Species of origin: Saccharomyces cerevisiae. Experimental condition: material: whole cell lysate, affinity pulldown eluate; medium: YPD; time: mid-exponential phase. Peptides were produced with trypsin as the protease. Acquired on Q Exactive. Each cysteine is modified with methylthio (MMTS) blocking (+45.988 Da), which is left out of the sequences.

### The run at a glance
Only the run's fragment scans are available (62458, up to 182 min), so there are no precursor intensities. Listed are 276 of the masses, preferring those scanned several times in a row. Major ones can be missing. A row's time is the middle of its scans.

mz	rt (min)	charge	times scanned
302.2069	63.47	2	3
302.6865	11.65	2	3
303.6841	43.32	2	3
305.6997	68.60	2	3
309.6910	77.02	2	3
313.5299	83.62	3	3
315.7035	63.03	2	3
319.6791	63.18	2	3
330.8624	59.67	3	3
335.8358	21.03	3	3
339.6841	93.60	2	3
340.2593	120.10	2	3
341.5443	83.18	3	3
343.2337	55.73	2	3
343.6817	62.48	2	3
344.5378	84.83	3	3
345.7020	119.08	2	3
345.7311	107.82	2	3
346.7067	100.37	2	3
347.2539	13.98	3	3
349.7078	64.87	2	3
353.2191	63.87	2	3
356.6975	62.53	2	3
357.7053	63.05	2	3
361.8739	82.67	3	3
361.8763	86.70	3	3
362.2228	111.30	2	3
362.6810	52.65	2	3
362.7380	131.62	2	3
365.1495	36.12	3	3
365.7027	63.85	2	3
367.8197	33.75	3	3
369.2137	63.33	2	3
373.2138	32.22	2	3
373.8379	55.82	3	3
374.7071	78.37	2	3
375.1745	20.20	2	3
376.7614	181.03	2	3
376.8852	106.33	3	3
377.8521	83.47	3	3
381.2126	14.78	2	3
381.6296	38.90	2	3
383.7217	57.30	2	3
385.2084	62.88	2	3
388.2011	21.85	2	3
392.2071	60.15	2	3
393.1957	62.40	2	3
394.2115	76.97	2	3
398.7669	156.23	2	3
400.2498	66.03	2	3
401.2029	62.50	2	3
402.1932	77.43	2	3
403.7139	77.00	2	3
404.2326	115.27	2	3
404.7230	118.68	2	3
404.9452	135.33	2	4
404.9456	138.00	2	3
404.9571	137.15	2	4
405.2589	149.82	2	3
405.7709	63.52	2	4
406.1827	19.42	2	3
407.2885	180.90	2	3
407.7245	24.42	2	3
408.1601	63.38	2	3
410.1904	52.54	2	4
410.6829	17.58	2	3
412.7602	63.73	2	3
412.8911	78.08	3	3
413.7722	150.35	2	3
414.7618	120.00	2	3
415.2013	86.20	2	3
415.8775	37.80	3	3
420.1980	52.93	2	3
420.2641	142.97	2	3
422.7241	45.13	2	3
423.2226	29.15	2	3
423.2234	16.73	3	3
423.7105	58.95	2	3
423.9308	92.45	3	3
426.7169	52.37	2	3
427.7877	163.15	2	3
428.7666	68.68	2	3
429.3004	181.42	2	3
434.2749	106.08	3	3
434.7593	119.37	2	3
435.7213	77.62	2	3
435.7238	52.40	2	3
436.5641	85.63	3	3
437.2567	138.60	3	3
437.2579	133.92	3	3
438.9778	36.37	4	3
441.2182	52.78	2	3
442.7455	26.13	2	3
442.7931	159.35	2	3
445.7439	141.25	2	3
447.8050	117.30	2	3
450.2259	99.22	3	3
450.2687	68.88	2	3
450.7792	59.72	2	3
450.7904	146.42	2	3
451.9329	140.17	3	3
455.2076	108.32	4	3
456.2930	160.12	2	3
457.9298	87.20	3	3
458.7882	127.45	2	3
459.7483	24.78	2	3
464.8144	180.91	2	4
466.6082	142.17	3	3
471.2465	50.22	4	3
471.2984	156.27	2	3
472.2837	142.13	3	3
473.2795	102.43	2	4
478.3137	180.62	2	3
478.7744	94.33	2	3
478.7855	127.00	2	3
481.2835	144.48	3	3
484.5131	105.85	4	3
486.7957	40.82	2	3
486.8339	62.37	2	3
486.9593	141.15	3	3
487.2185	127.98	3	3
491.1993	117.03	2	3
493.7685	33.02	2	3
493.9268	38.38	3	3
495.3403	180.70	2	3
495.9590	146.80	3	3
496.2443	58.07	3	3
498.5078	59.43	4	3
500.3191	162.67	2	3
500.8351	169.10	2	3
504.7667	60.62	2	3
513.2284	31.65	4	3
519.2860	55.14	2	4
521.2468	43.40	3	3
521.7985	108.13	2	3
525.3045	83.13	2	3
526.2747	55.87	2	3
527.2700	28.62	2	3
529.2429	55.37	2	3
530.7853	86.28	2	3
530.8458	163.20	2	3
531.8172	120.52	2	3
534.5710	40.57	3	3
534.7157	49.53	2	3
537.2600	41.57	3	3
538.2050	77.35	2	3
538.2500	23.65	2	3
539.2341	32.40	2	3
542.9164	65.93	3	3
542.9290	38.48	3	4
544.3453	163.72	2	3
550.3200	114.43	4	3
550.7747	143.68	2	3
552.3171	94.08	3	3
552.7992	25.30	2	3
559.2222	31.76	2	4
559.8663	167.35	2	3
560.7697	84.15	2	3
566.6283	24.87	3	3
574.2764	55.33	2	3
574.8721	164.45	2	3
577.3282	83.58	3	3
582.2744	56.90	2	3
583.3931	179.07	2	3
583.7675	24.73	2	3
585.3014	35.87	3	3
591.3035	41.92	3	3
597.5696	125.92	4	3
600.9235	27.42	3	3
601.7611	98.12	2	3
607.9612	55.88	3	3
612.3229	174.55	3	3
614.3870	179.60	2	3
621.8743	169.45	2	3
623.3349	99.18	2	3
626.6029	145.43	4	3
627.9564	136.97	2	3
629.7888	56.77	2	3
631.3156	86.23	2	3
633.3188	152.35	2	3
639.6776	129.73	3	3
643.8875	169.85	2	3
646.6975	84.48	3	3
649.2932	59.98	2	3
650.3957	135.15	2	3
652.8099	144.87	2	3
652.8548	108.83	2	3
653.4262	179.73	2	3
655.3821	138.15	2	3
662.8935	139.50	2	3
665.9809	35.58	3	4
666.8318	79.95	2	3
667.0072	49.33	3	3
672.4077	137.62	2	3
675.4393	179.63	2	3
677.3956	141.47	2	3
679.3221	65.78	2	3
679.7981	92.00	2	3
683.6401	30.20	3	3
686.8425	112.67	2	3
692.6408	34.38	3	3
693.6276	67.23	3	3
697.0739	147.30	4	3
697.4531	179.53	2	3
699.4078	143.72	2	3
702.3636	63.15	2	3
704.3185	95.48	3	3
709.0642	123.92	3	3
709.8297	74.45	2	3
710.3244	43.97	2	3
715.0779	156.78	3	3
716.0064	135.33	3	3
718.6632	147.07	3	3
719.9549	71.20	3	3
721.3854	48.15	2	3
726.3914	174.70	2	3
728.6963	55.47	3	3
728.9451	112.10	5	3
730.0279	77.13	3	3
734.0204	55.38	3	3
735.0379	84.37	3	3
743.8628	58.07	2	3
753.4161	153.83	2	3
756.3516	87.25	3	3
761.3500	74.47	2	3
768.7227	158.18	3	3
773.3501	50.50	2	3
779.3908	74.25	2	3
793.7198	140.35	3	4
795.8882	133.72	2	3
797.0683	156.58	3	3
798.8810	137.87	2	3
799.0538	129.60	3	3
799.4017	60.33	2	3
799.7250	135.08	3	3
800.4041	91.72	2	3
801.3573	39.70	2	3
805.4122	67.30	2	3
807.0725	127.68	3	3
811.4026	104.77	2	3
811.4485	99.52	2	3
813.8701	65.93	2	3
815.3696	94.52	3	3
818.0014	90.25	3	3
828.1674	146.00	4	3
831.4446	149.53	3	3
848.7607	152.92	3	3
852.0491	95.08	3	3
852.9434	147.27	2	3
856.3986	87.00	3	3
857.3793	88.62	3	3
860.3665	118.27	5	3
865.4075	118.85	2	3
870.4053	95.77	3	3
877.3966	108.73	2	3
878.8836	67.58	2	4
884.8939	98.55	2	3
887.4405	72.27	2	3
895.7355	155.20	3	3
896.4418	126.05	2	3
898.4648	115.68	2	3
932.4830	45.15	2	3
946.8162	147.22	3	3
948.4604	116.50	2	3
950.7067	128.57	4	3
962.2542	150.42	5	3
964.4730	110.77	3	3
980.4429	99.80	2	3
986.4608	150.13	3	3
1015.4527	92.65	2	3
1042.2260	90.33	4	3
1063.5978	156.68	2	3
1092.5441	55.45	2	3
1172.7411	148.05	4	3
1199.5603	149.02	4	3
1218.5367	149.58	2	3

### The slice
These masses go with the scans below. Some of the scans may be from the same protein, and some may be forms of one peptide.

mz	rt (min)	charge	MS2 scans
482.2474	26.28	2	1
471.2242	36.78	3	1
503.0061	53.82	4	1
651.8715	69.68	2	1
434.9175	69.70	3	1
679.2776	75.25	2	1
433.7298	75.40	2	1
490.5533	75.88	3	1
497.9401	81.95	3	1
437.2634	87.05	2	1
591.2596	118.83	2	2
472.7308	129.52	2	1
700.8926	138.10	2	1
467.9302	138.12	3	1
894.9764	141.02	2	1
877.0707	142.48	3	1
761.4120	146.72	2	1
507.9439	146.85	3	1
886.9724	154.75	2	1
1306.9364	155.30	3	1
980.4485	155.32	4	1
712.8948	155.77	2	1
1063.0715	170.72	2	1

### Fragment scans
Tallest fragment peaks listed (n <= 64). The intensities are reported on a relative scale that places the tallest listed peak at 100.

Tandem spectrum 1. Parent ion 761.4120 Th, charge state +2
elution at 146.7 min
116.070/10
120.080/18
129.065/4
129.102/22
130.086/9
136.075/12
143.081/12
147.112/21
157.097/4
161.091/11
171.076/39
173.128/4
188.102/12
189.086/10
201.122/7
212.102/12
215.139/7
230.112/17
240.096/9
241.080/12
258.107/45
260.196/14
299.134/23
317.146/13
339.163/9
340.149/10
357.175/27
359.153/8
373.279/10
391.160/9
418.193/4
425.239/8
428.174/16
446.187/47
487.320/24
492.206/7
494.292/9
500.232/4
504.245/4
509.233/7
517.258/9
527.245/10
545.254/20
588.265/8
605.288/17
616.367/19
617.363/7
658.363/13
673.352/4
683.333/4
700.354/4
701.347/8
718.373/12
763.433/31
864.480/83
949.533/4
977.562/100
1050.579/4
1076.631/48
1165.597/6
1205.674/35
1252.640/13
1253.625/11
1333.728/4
Putative peptide: STQEVITFENLLK - almost certain
From: D-arabinono-1,4-lactone oxidase (ALO1, P54783)
Peaks accounted for: 120.080: imm F; 129.102: y1-H2O; 130.086: y1-NH3; 147.112: y1; 161.091: a2; 171.076: b2-H2O; 189.086: b2; 212.102: internal-TQ-H2O; 215.139: internal-IT; 230.112: internal-TQ; 240.096: internal-QE-H2O; 258.107: internal-QE; 260.196: y2; 299.134: b3-H2O; 317.146: b3; 339.163: internal-QEV-H2O; 357.175: internal-QEV; 359.153: internal-TQE; 373.279: y3; 391.160: internal-FEN; 418.193: a4; 428.174: b4-H2O; 446.187: b4; 487.320: y4; 492.206: internal-TFEN; 504.245: internal-FENL; 517.258: a5; 527.245: b5-H2O; 545.254: b5; 616.367: y5; 658.363: y11-H2O²⁺; 763.433: y6; 864.480: y7; 977.562: y8; 1076.631: y9; 1205.674: y10; 1333.728: y11

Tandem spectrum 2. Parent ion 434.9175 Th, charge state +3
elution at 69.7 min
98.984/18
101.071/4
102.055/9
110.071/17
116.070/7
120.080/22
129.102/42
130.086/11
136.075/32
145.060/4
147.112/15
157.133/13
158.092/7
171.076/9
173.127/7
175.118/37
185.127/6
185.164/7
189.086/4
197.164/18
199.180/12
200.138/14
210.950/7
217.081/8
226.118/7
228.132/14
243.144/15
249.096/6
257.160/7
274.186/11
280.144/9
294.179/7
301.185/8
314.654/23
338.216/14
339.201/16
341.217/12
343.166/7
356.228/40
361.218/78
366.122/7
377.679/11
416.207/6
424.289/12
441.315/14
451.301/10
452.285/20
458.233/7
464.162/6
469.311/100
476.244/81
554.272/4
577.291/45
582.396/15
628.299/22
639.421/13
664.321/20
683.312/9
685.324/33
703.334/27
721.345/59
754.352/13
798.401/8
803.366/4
Putative peptide: KNILLGSTDSVR - almost certain
From: Alpha-factor-transporting ATPase (STE6, P12866)
Peaks accounted for: 145.060: internal-GS; 158.092: y1-NH3; 171.076: internal-ST-H2O; 175.118: y1; 189.086: internal-ST; 200.138: internal-NI-CO; 217.081: internal-TD; 226.118: b2-NH3; 228.132: internal-NI; 243.144: b2; 257.160: y2-NH3; 274.186: y2; 280.144: y5-H2O²⁺; 338.216: b3-H2O; 339.201: b3-NH3; 341.217: internal-NIL; 356.228: b3; 361.218: y3; 441.315: a4; 451.301: b4-H2O; 452.285: b4-NH3; 458.233: y4-H2O; 469.311: b4; 476.244: y4; 577.291: y5; 582.396: b5; 639.421: b6; 664.321: y6; 703.334: y7-H2O; 721.345: y7

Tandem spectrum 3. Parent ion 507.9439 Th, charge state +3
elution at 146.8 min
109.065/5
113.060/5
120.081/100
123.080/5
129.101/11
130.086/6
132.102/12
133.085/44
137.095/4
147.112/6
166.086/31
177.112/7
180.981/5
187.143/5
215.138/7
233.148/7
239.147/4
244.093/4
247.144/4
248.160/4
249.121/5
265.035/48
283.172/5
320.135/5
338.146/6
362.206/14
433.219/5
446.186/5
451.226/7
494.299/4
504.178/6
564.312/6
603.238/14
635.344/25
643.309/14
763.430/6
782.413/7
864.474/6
Same neutral mass as scan 1, in a different charge state and at about the same time. Recurring here: that scan's b4, y1, y6 and y7.
Putative peptide: STQEVITFENLLK - highly likely
From: D-arabinono-1,4-lactone oxidase (ALO1, P54783)
Peaks accounted for: 120.081: imm F; 129.101: y1-H2O; 130.086: y1-NH3; 147.112: y1; 187.143: y3²⁺; 362.206: internal-ITF; 446.186: b4; 763.430: y6; 864.474: y7

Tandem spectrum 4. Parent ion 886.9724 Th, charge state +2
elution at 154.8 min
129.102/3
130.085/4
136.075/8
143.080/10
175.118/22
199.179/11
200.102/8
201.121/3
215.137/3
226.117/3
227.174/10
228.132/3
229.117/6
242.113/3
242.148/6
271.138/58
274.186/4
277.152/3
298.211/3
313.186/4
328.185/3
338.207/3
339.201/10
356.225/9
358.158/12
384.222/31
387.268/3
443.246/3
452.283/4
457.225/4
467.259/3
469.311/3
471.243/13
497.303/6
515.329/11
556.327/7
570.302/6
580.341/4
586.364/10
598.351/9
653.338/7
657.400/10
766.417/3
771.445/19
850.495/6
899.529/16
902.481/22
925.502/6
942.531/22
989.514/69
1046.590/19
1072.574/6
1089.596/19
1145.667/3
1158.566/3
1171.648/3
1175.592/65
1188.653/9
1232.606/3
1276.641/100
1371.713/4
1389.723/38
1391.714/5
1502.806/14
Putative peptide: AAQLLTWSMNAAQLVR - highly likely
From: Alpha-factor-transporting ATPase (STE6, P12866)
Peaks accounted for: 143.080: b2; 175.118: y1; 199.179: internal-LL-CO; 200.102: internal-AQ; 215.137: internal-LT; 227.174: internal-LL; 242.148: internal-QL; 271.138: b3; 274.186: y2; 313.186: internal-AQL; 356.225: a4; 384.222: b4; 387.268: y3; 469.311: a5; 497.303: b5; 515.329: y4; 580.341: b6-H2O; 586.364: y5; 598.351: b6; 657.400: y6; 766.417: b7-H2O; 771.445: y7; 902.481: y8; 989.514: y9; 1158.566: y10-NH3; 1175.592: y10; 1276.641: y11; 1371.713: y12-H2O; 1389.723: y12; 1502.806: y13

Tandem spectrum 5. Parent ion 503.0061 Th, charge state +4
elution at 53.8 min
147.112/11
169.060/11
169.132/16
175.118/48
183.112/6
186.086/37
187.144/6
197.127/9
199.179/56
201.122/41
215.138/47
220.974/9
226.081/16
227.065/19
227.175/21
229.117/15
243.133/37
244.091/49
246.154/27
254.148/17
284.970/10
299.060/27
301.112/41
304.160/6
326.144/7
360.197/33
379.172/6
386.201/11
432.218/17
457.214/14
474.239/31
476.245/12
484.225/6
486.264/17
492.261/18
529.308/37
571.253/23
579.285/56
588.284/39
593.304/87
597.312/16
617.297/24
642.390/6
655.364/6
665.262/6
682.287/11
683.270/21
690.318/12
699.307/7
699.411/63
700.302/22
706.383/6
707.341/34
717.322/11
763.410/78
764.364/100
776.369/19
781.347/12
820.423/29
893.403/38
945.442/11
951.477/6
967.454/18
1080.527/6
Putative peptide: ILDEKHNTLEVENNNAR - almost certain
From: Alpha-factor-transporting ATPase (STE6, P12866)
Peaks accounted for: 175.118: y1; 199.179: a2; 227.175: b2; 246.154: y2; 360.197: y3; 457.214: y4-NH3; 474.239: y4; 476.245: b8²⁺; 571.253: y5-NH3; 588.284: y5; 597.312: b10²⁺; 699.307: y6-H2O; 700.302: y6-NH3; 717.322: y6; 945.442: y8; 951.477: b8
Another precursor seems to contribute: DQGITLM(+15.99)GR (2+), giving 244.091: b2; 301.112: b3; 379.172: y3; 492.261: y4; 593.304: y5; 706.383: y6; 763.410: y7

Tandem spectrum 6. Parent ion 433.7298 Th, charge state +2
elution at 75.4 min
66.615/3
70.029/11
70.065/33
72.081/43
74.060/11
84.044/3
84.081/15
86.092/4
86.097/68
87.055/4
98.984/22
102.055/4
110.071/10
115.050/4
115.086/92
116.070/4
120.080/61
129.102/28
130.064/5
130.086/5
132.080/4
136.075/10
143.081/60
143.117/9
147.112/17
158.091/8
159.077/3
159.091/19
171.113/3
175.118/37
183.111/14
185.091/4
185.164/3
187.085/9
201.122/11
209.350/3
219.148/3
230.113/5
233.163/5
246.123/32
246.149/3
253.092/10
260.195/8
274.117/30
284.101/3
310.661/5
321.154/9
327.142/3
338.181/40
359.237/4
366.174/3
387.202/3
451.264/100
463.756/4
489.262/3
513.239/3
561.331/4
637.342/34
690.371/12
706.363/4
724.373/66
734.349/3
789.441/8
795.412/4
Putative peptide: AASWIYR - almost certain
From: Alpha-factor-transporting ATPase (STE6, P12866)
Peaks accounted for: 86.097: imm L/I; 115.086: a2; 136.075: imm Y; 143.081: b2; 158.091: y1-NH3; 159.077: internal-AS; 159.091: imm W; 175.118: y1; 230.113: b3; 246.123: internal-SW-CO; 274.117: internal-SW; 310.661: y4-NH3²⁺; 321.154: y2-NH3; 338.181: y2; 387.202: internal-SWI; 451.264: y3; 637.342: y4; 706.363: y5-H2O; 724.373: y5; 795.412: y6

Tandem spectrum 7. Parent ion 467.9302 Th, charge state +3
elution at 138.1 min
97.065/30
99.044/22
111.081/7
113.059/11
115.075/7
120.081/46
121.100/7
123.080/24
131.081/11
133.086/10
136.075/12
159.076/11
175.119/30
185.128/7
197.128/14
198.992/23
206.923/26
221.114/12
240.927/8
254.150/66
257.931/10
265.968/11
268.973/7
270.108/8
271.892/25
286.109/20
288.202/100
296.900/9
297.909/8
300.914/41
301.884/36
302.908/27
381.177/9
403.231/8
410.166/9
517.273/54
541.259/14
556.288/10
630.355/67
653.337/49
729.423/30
Putative peptide: ASEISALVLNDLR at M+1 - almost certain
From: Alpha-factor-transporting ATPase (STE6, P12866)
Peaks accounted for: 131.081: a2; 159.076: b2; 175.119: y1; 270.108: b3-H2O; 288.202: y2; 403.231: y3; 517.273: y4; 541.259: b6-H2O; 630.355: y5; 729.423: y6

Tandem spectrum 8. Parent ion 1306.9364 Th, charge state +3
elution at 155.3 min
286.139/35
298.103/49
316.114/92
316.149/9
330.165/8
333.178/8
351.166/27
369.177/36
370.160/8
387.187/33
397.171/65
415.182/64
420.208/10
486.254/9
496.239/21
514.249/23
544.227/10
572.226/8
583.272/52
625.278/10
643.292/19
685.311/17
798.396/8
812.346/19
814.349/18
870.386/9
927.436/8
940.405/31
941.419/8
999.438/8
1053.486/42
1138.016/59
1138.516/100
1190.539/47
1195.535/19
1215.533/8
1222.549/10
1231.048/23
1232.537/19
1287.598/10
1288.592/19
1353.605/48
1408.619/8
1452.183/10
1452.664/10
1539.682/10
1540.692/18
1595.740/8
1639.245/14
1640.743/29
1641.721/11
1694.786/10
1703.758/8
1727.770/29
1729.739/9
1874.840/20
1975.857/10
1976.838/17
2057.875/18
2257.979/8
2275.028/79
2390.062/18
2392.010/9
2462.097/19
Putative peptide: EGEVVESGTQSELLADPTTTFSTWYHLQNDYSDAK - almost certain
From: Alpha-factor-transporting ATPase (STE6, P12866)
Peaks accounted for: 286.139: internal-GEV; 298.103: b3-H2O; 316.114: b3; 316.149: y3-NH3; 330.165: internal-SEL; 333.178: y3; 387.187: a4; 397.171: b4-H2O; 415.182: b4; 420.208: y4; 486.254: a5; 496.239: b5-H2O; 514.249: b5; 583.272: y5; 625.278: b6-H2O; 643.292: b6; 812.346: y7; 870.386: b9-H2O; 940.405: y8; 999.438: b10-NH3; 1053.486: y9; 1138.016: y19²⁺; 1138.516: y19²⁺ isotope; 1190.539: y10; 1195.535: y20²⁺; 1222.549: y21-NH3²⁺; 1231.048: y21²⁺; 1232.537: b12; 1287.598: y22²⁺; 1353.605: y11; 1452.183: y25²⁺; 1539.682: y12; 1540.692: y12 isotope; 1640.743: y13; 1694.786: y30-NH3²⁺; 1727.770: y14; 1874.840: y15; 1975.857: y16; 2257.979: y19-NH3; 2275.028: y19; 2390.062: y20

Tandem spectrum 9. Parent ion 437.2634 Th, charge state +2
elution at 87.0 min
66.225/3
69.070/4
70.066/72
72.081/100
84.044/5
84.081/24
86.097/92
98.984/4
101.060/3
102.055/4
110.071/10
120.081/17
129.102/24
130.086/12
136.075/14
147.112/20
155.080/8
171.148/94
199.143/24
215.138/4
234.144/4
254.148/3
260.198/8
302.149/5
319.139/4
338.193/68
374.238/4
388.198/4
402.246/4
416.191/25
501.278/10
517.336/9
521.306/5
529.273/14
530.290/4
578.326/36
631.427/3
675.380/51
Putative peptide: VVPGFNIK - almost certain
From: D-arabinono-1,4-lactone oxidase (ALO1, P54783)
Peaks accounted for: 70.066: imm P; 72.081: imm V; 84.081: imm K-NH3; 86.097: imm L/I; 120.081: imm F; 129.102: y1-H2O; 130.086: y1-NH3; 147.112: y1; 155.080: internal-PG; 171.148: a2; 199.143: b2; 254.148: internal-VPG; 260.198: y2; 302.149: internal-PGF; 319.139: internal-GFN; 338.193: y6²⁺; 374.238: y3; 416.191: internal-PGFN; 521.306: y4; 529.273: internal-PGFNI; 578.326: y5; 675.380: y6

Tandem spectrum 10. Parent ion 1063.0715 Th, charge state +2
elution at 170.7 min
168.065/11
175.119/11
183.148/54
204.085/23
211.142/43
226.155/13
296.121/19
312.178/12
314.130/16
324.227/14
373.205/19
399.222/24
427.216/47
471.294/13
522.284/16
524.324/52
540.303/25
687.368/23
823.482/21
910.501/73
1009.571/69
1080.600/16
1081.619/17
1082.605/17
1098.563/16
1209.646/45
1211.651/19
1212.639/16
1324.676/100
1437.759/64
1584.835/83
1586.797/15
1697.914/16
Putative peptide: DTPILFLDEAVSALDIVHR at M+1 - almost certain
From: Alpha-factor-transporting ATPase (STE6, P12866)
Peaks accounted for: 175.119: y1; 183.148: internal-PI-CO; 211.142: internal-PI; 296.121: b3-H2O; 312.178: y2; 314.130: b3; 324.227: internal-PIL; 399.222: a4; 427.216: b4; 471.294: internal-PILF; 522.284: b5-H2O; 524.324: y4; 540.303: b5; 687.368: b6; 823.482: y7; 910.501: y8; 1009.571: y9; 1080.600: y10; 1209.646: y11; 1324.676: y12; 1437.759: y13; 1584.835: y14; 1697.914: y15

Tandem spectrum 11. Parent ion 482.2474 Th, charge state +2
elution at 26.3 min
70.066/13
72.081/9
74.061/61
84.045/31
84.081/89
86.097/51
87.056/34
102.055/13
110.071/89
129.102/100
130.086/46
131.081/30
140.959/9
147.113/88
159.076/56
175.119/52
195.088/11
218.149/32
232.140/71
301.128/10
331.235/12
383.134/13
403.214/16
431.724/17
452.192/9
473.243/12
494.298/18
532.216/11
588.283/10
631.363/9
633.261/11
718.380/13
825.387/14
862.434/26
Putative peptide: TGSSHYLAK - almost certain
From: Alpha-factor-transporting ATPase (STE6, P12866)
Peaks accounted for: 74.061: a1; 84.081: imm K-NH3; 86.097: imm L/I; 110.071: imm H; 129.102: y1-H2O; 130.086: y1-NH3; 131.081: a2; 147.113: y1; 159.076: b2; 218.149: y2; 301.128: internal-HY; 331.235: y3; 403.214: y7²⁺; 431.724: y8²⁺; 452.192: b5-H2O; 473.243: precursor-H2O²⁺; 494.298: y4; 631.363: y5; 633.261: b6; 718.380: y6; 862.434: y8

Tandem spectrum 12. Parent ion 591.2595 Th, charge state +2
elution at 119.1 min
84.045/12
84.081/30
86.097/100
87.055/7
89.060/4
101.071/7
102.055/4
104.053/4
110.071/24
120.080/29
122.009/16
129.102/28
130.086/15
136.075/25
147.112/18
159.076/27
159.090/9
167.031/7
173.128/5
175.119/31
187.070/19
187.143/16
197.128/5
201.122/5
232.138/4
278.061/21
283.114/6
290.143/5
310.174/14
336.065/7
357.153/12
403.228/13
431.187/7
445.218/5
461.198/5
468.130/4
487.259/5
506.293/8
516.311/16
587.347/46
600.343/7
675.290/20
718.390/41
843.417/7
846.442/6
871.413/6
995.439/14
Putative peptide: DACQMALLDR - almost certain
From: Alpha-factor-transporting ATPase (STE6, P12866)
Peaks accounted for: 84.045: imm Q-NH3; 86.097: imm L/I; 101.071: imm Q; 104.053: imm M; 159.076: a2; 175.119: y1; 187.070: b2; 278.061: internal-CQ; 290.143: y2; 336.065: b3; 403.228: y3; 516.311: y4; 587.347: y5; 718.390: y6; 846.442: y7; 995.439: y8

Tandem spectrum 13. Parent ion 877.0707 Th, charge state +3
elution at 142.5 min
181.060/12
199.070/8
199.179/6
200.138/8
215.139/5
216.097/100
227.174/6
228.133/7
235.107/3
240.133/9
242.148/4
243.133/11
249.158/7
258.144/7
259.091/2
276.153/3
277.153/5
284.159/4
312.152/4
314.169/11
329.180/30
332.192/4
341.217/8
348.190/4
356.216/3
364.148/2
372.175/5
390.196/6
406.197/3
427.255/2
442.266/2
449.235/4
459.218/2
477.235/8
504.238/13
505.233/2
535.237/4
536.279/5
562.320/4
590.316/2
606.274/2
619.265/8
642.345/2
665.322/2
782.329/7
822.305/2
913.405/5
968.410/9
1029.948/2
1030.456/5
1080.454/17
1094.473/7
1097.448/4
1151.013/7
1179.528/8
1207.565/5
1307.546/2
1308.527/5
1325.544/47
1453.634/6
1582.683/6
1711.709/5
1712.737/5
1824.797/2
Putative peptide: SQILEAYLEEKPMEWYDNNEK - highly likely
From: Alpha-factor-transporting ATPase (STE6, P12866)
Peaks accounted for: 199.070: b2-NH3; 199.179: internal-IL-CO; 215.139: internal-LE-CO; 216.097: b2; 227.174: internal-IL; 235.107: internal-AY; 242.148: internal-QI; 243.133: internal-LE; 249.158: internal-YL-CO; 258.144: y2-H2O; 259.091: internal-EE; 276.153: y2; 277.153: internal-YL; 312.152: b3-NH3; 314.169: internal-LEA; 329.180: b3; 348.190: internal-AYL; 356.216: internal-ILE; 364.148: internal-EAY; 372.175: internal-LEE; 390.196: y3; 406.197: internal-YLE; 427.255: internal-ILEA; 442.266: b4; 477.235: internal-LEAY; 504.238: y4; 535.237: internal-YLEE; 619.265: y5; 642.345: b6; 782.329: y6; 822.305: internal-PMEWYD; 968.410: y7; 1029.948: y16²⁺; 1030.456: y16²⁺ isotope; 1094.473: y17²⁺; 1097.448: y8; 1151.013: y18²⁺; 1207.565: y19²⁺; 1307.546: y10-H2O; 1308.527: y10-NH3; 1325.544: y10; 1453.634: y11; 1582.683: y12; 1711.709: y13; 1824.797: y14

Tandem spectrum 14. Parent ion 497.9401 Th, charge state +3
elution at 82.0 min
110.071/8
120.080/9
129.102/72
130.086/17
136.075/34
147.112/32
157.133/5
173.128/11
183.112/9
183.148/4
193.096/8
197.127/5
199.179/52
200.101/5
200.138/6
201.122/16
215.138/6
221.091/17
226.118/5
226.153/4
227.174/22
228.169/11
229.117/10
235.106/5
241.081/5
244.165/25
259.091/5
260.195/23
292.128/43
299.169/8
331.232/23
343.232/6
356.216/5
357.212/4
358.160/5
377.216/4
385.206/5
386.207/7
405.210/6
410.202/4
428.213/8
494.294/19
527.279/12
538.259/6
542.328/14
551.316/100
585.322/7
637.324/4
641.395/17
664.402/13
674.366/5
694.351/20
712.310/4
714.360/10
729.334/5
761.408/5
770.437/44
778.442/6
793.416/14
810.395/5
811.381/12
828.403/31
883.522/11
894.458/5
Putative peptide: VKVEEENIGYALK - almost certain
From: Alpha-factor-transporting ATPase (STE6, P12866)
Peaks accounted for: 129.102: y1-H2O; 130.086: y1-NH3; 136.075: imm Y; 147.112: y1; 228.169: b2; 260.195: y2; 292.128: internal-GYA; 331.232: y3; 357.212: internal-KVE; 358.160: internal-VEE; 405.210: internal-IGYA; 494.294: y4; 551.316: y5; 585.322: b5; 664.402: y6; 714.360: b6; 761.408: y7-NH3; 778.442: y7; 810.395: b7-H2O; 811.381: b7-NH3; 828.403: b7

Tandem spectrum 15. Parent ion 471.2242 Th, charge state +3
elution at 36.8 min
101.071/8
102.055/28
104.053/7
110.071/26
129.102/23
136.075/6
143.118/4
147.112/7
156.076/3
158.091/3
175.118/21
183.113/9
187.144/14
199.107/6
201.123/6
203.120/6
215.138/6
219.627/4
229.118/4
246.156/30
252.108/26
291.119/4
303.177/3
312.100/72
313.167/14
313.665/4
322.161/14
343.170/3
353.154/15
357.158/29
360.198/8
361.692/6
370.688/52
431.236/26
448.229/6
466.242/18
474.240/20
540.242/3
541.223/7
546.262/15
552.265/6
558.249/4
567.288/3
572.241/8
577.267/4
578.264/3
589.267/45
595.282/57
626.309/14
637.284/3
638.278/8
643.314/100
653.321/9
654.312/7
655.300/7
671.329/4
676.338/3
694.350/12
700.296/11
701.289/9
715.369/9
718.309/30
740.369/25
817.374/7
Compared with scan 5, this peptide measures about 597.34 Da lighter. The peaks in common include scan 5's y1, y2, y3 and y4.
Putative peptide: HNTLEVEN(+0.98)NNAR - highly likely
From: Alpha-factor-transporting ATPase (STE6, P12866)
Peaks accounted for: 102.055: imm E; 110.071: imm H; 158.091: y1-NH3; 175.118: y1; 246.156: y2; 252.108: b2; 343.170: y3-NH3; 353.154: b3; 360.198: y3; 448.229: b4-H2O; 466.242: b4; 474.240: y4; 567.288: a5; 572.241: y5-NH3; 577.267: b5-H2O; 589.267: y5; 595.282: b5; 676.338: b6-H2O; 694.350: b6; 700.296: y6-H2O; 701.289: y6-NH3; 718.309: y6; 817.374: y7

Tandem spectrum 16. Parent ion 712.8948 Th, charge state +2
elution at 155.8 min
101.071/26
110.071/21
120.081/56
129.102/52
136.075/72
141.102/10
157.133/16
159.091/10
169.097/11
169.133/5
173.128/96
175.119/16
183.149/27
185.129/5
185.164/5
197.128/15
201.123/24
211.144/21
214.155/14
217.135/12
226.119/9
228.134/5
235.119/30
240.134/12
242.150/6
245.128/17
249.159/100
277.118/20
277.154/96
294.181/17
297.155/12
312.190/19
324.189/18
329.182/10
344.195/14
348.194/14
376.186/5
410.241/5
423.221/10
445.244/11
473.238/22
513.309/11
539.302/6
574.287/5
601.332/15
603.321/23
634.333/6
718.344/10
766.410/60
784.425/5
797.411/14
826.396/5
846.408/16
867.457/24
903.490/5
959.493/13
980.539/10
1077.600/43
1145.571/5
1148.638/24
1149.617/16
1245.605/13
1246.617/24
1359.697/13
Putative peptide: IYAPLTPFVEKF - almost certain
From: D-arabinono-1,4-lactone oxidase (ALO1, P54783)
Peaks accounted for: 120.081: imm F; 136.075: imm Y; 141.102: internal-AP-CO; 169.097: internal-AP; 183.149: internal-PL-CO; 211.144: internal-PL; 217.135: internal-PF-CO; 245.128: internal-PF; 249.159: a2; 277.154: b2; 294.181: y2; 312.190: internal-PLT; 344.195: internal-PFV; 348.194: b3; 376.186: internal-FVE; 423.221: y3; 445.244: b4; 473.238: internal-PFVE; 539.302: y9²⁺; 601.332: internal-PFVEK; 766.410: y6; 867.457: y7; 903.490: b8; 980.539: y8; 1077.600: y9; 1148.638: y10

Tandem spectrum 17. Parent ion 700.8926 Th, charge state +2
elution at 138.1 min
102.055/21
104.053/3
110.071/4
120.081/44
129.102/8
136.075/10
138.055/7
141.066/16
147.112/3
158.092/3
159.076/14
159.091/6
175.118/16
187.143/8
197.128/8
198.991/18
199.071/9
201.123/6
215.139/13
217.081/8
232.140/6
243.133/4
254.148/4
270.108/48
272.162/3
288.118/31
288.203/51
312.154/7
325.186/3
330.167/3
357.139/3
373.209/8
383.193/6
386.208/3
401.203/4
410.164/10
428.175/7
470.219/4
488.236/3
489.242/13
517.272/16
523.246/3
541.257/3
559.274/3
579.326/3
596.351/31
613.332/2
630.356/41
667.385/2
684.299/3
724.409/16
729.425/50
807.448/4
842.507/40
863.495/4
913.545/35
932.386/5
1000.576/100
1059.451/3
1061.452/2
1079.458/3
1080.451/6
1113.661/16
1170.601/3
Putative peptide: ASEISALVLNDLR - almost certain
From: Alpha-factor-transporting ATPase (STE6, P12866)
Peaks accounted for: 102.055: imm E; 141.066: b2-H2O; 158.092: y1-NH3; 159.076: b2; 175.118: y1; 199.071: internal-SE-H2O; 201.123: internal-IS; 215.139: internal-EI-CO; 217.081: internal-SE; 243.133: internal-EI; 254.148: internal-ISA-H2O; 270.108: b3-H2O; 272.162: internal-ISA; 288.118: b3; 288.203: y2; 312.154: internal-SEI-H2O; 330.167: internal-SEI; 373.209: a4; 383.193: b4-H2O; 401.203: b4; 470.219: b5-H2O; 488.236: b5; 517.272: y4; 541.257: b6-H2O; 559.274: b6; 613.332: y5-NH3; 630.356: y5; 729.425: y6; 842.507: y7; 913.545: y8; 1000.576: y9; 1113.661: y10

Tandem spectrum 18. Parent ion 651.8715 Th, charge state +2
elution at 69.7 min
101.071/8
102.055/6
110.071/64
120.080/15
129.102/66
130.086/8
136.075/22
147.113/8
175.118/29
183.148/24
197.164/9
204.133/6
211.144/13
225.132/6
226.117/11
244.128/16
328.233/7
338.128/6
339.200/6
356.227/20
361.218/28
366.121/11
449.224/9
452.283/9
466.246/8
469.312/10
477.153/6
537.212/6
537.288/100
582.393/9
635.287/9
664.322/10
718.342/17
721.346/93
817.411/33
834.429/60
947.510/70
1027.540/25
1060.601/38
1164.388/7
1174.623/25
The same neutral mass as scan 2, at another charge and at about the same time. Shared peaks include that scan's b3, b4, b5, y1, y3, y6 and y7.
Putative peptide: KNILLGSTDSVR - almost certain
From: Alpha-factor-transporting ATPase (STE6, P12866)
Peaks accounted for: 175.118: y1; 225.132: b2-H2O; 226.117: b2-NH3; 328.233: a3; 339.200: b3-NH3; 356.227: b3; 361.218: y3; 452.283: b4-NH3; 469.312: b4; 582.393: b5; 664.322: y6; 721.346: y7; 817.411: y8-NH3; 834.429: y8; 947.510: y9; 1060.601: y10; 1174.623: y11

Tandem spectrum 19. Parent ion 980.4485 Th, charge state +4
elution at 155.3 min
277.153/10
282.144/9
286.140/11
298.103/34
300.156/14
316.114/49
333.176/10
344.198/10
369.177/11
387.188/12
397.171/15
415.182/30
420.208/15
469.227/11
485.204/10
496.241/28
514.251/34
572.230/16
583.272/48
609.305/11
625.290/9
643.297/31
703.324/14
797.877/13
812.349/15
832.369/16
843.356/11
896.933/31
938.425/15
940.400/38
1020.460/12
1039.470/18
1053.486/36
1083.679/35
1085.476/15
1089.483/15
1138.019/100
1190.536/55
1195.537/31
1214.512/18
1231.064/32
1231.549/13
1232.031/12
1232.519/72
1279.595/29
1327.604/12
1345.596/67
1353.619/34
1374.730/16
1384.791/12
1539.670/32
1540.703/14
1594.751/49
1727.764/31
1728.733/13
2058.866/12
The same neutral mass as scan 8, in a different charge state and at about the same time. The peaks in common include scan 8's y9, y10, y11, y12, y14, y19²⁺, y20²⁺ and y21²⁺.
Putative peptide: EGEVVESGTQSELLADPTTTFSTWYHLQNDYSDAK - almost certain
From: Alpha-factor-transporting ATPase (STE6, P12866)
Peaks accounted for: 286.140: internal-GEV; 298.103: b3-H2O; 300.156: internal-LAD; 316.114: b3; 333.176: y3; 387.188: a4; 397.171: b4-H2O; 415.182: b4; 420.208: y4; 496.241: b5-H2O; 514.251: b5; 583.272: y5; 625.290: b6-H2O; 643.297: b6; 812.349: y7; 940.400: y8; 1053.486: y9; 1085.476: b11-H2O; 1089.483: y18²⁺; 1138.019: y19²⁺; 1190.536: y10; 1195.537: y20²⁺; 1214.512: b12-H2O; 1231.064: y21²⁺; 1232.519: b12; 1327.604: b13-H2O; 1345.596: b13; 1353.619: y11; 1539.670: y12; 1727.764: y14

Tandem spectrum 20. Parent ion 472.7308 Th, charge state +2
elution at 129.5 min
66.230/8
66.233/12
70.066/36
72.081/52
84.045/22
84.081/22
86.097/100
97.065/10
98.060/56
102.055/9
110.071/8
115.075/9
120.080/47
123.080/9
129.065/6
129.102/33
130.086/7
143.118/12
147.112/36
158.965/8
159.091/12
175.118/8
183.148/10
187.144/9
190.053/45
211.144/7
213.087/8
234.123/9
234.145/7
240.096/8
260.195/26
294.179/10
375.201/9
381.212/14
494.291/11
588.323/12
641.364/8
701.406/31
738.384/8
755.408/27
Putative peptide: (+42.01)-M(+15.99)NFLSFK - almost certain
From: Alpha-factor-transporting ATPase (STE6, P12866)
Peaks accounted for: 84.081: imm K-NH3; 86.097: imm L/I; 120.080: imm F; 129.102: y1-H2O; 130.086: y1-NH3; 147.112: y1; 190.053: b1; 240.096: b2-CH4SO; 294.179: y2; 375.201: internal-NFL; 381.212: y3; 494.291: y4; 641.364: y5; 738.384: y6-NH3; 755.408: y6

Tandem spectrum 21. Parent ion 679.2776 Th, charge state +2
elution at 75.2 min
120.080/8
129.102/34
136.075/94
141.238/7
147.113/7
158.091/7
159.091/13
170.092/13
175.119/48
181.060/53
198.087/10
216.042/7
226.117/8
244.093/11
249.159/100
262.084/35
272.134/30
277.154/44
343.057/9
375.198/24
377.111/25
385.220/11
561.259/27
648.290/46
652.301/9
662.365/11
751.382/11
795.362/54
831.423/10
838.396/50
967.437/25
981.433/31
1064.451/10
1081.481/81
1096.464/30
Putative peptide: NM(+15.99)DWFSGENNK - almost certain
From: Alpha-factor-transporting ATPase (STE6, P12866)
Peaks accounted for: 120.080: imm F; 129.102: y1-H2O; 147.113: y1; 159.091: imm W; 198.087: b2-CH4SO; 262.084: b2; 375.198: y3; 377.111: b3; 561.259: y5; 648.290: y6; 795.362: y7; 981.433: y8; 1096.464: y9

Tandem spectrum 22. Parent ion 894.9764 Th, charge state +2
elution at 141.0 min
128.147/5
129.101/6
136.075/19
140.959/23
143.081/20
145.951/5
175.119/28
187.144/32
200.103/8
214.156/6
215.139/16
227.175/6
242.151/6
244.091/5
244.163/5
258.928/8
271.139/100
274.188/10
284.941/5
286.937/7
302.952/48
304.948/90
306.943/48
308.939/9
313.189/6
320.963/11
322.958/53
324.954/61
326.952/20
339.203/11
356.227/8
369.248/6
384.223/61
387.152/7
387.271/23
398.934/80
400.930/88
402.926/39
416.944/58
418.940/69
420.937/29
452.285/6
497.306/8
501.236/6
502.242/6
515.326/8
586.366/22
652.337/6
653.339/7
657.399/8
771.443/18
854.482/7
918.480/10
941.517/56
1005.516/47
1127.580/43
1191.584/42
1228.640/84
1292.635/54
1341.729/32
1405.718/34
Relative to scan 4, the neutral mass is about 16.01 Da heavier. Shared peaks include scan 4's b5, y1, y2, y3, y4, y5, y6 and y7. Shifted by that mass: that scan's y8 to 918.480, y9 to 1005.516, y10 to 1191.584, y11 to 1292.635, y12 to 1405.718.
Putative peptide: AAQLLTWSM(+15.99)NAAQLVR - almost certain
From: Alpha-factor-transporting ATPase (STE6, P12866)
Peaks accounted for: 143.081: b2; 175.119: y1; 271.139: b3; 274.188: y2; 356.227: a4; 384.223: b4; 387.271: y3; 497.306: b5; 515.326: y4; 586.366: y5; 657.399: y6; 771.443: y7; 854.482: y8-CH4SO; 918.480: y8; 941.517: y9-CH4SO; 1005.516: y9; 1191.584: y10; 1228.640: y11-CH4SO; 1292.635: y11; 1341.729: y12-CH4SO; 1405.718: y12

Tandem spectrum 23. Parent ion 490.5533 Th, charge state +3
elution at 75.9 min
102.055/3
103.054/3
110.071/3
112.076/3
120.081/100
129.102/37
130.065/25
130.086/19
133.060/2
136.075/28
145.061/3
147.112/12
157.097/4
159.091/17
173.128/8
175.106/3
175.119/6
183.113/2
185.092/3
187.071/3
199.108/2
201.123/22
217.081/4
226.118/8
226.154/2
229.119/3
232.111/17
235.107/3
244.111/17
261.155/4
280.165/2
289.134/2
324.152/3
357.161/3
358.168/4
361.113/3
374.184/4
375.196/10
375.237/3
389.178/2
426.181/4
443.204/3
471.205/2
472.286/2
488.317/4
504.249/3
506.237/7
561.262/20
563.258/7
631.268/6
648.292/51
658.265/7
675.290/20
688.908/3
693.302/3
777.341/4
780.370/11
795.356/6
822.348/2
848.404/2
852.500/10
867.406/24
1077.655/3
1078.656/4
Against scan 21, this peptide measures about 112.10 Da heavier. Shared peaks include scan 21's y1, y3, y5, y6 and y7. Shifted by that mass: that scan's b2 to 374.184 (b3 here).
Putative peptide: KNMDWFSGENNK - almost certain
From: Alpha-factor-transporting ATPase (STE6, P12866)
Peaks accounted for: 102.055: imm E; 120.081: imm F; 129.102: y1-H2O; 130.086: y1-NH3; 145.061: internal-SG; 147.112: y1; 159.091: imm W; 187.071: internal-GE; 226.118: b2-NH3; 235.107: internal-FS; 244.111: y4-NH3²⁺; 261.155: y2; 357.161: b3-NH3; 358.168: y3-NH3; 361.113: internal-NMD; 374.184: b3; 375.196: y3; 389.178: y7-H2O²⁺; 471.205: b4-H2O; 561.262: y5; 631.268: y6-NH3; 648.292: y6; 658.265: b5-NH3; 675.290: b5; 777.341: y7-H2O; 795.356: y7; 822.348: b6

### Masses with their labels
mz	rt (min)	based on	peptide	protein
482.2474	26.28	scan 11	TGSSHYLAK	STE6
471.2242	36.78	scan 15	HNTLEVEN(+0.98)NNAR	STE6
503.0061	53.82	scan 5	ILDEKHNTLEVENNNAR	STE6
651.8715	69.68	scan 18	KNILLGSTDSVR	STE6
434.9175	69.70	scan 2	KNILLGSTDSVR	STE6
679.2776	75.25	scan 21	NM(+15.99)DWFSGENNK	STE6
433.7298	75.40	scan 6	AASWIYR	STE6
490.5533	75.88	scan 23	KNMDWFSGENNK	STE6
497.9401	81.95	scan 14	VKVEEENIGYALK	STE6
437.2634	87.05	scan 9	VVPGFNIK	ALO1
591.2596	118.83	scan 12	DACQMALLDR	STE6
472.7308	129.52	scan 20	(+42.01)-M(+15.99)NFLSFK	STE6
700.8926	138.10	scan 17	ASEISALVLNDLR	STE6
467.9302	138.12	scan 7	ASEISALVLNDLR at M+1	STE6
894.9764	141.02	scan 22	AAQLLTWSM(+15.99)NAAQLVR	STE6
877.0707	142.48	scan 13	SQILEAYLEEKPMEWYDNNEK	STE6
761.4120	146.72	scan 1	STQEVITFENLLK	ALO1
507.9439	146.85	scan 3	STQEVITFENLLK	ALO1
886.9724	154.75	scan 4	AAQLLTWSMNAAQLVR	STE6
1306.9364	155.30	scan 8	EGEVVESGTQSELLADPTTTFSTWYHLQNDYSDAK	STE6
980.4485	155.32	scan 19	EGEVVESGTQSELLADPTTTFSTWYHLQNDYSDAK	STE6
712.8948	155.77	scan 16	IYAPLTPFVEKF	ALO1
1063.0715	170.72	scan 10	DTPILFLDEAVSALDIVHR at M+1	STE6

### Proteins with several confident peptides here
- Scans 1, 3, 9 and 16: 3 peptides of D-arabinono-1,4-lactone oxidase (ALO1, P54783). These scans cover residues 190-210 and 272-283 of its 526 residues.
- Scans 2, 4, 5, 6, 7, 8, 10, 11, 12, 13, 14, 15, 17, 18, 19, 20, 21, 22 and 23: 15 peptides of Alpha-factor-transporting ATPase (STE6, P12866). These scans cover residues 1-7, 109-129, 212-227, 451-462, 477-486, 523-541, 578-612, 672-684, 753-761, 806-830 and 1011-1034 of its 1290 residues.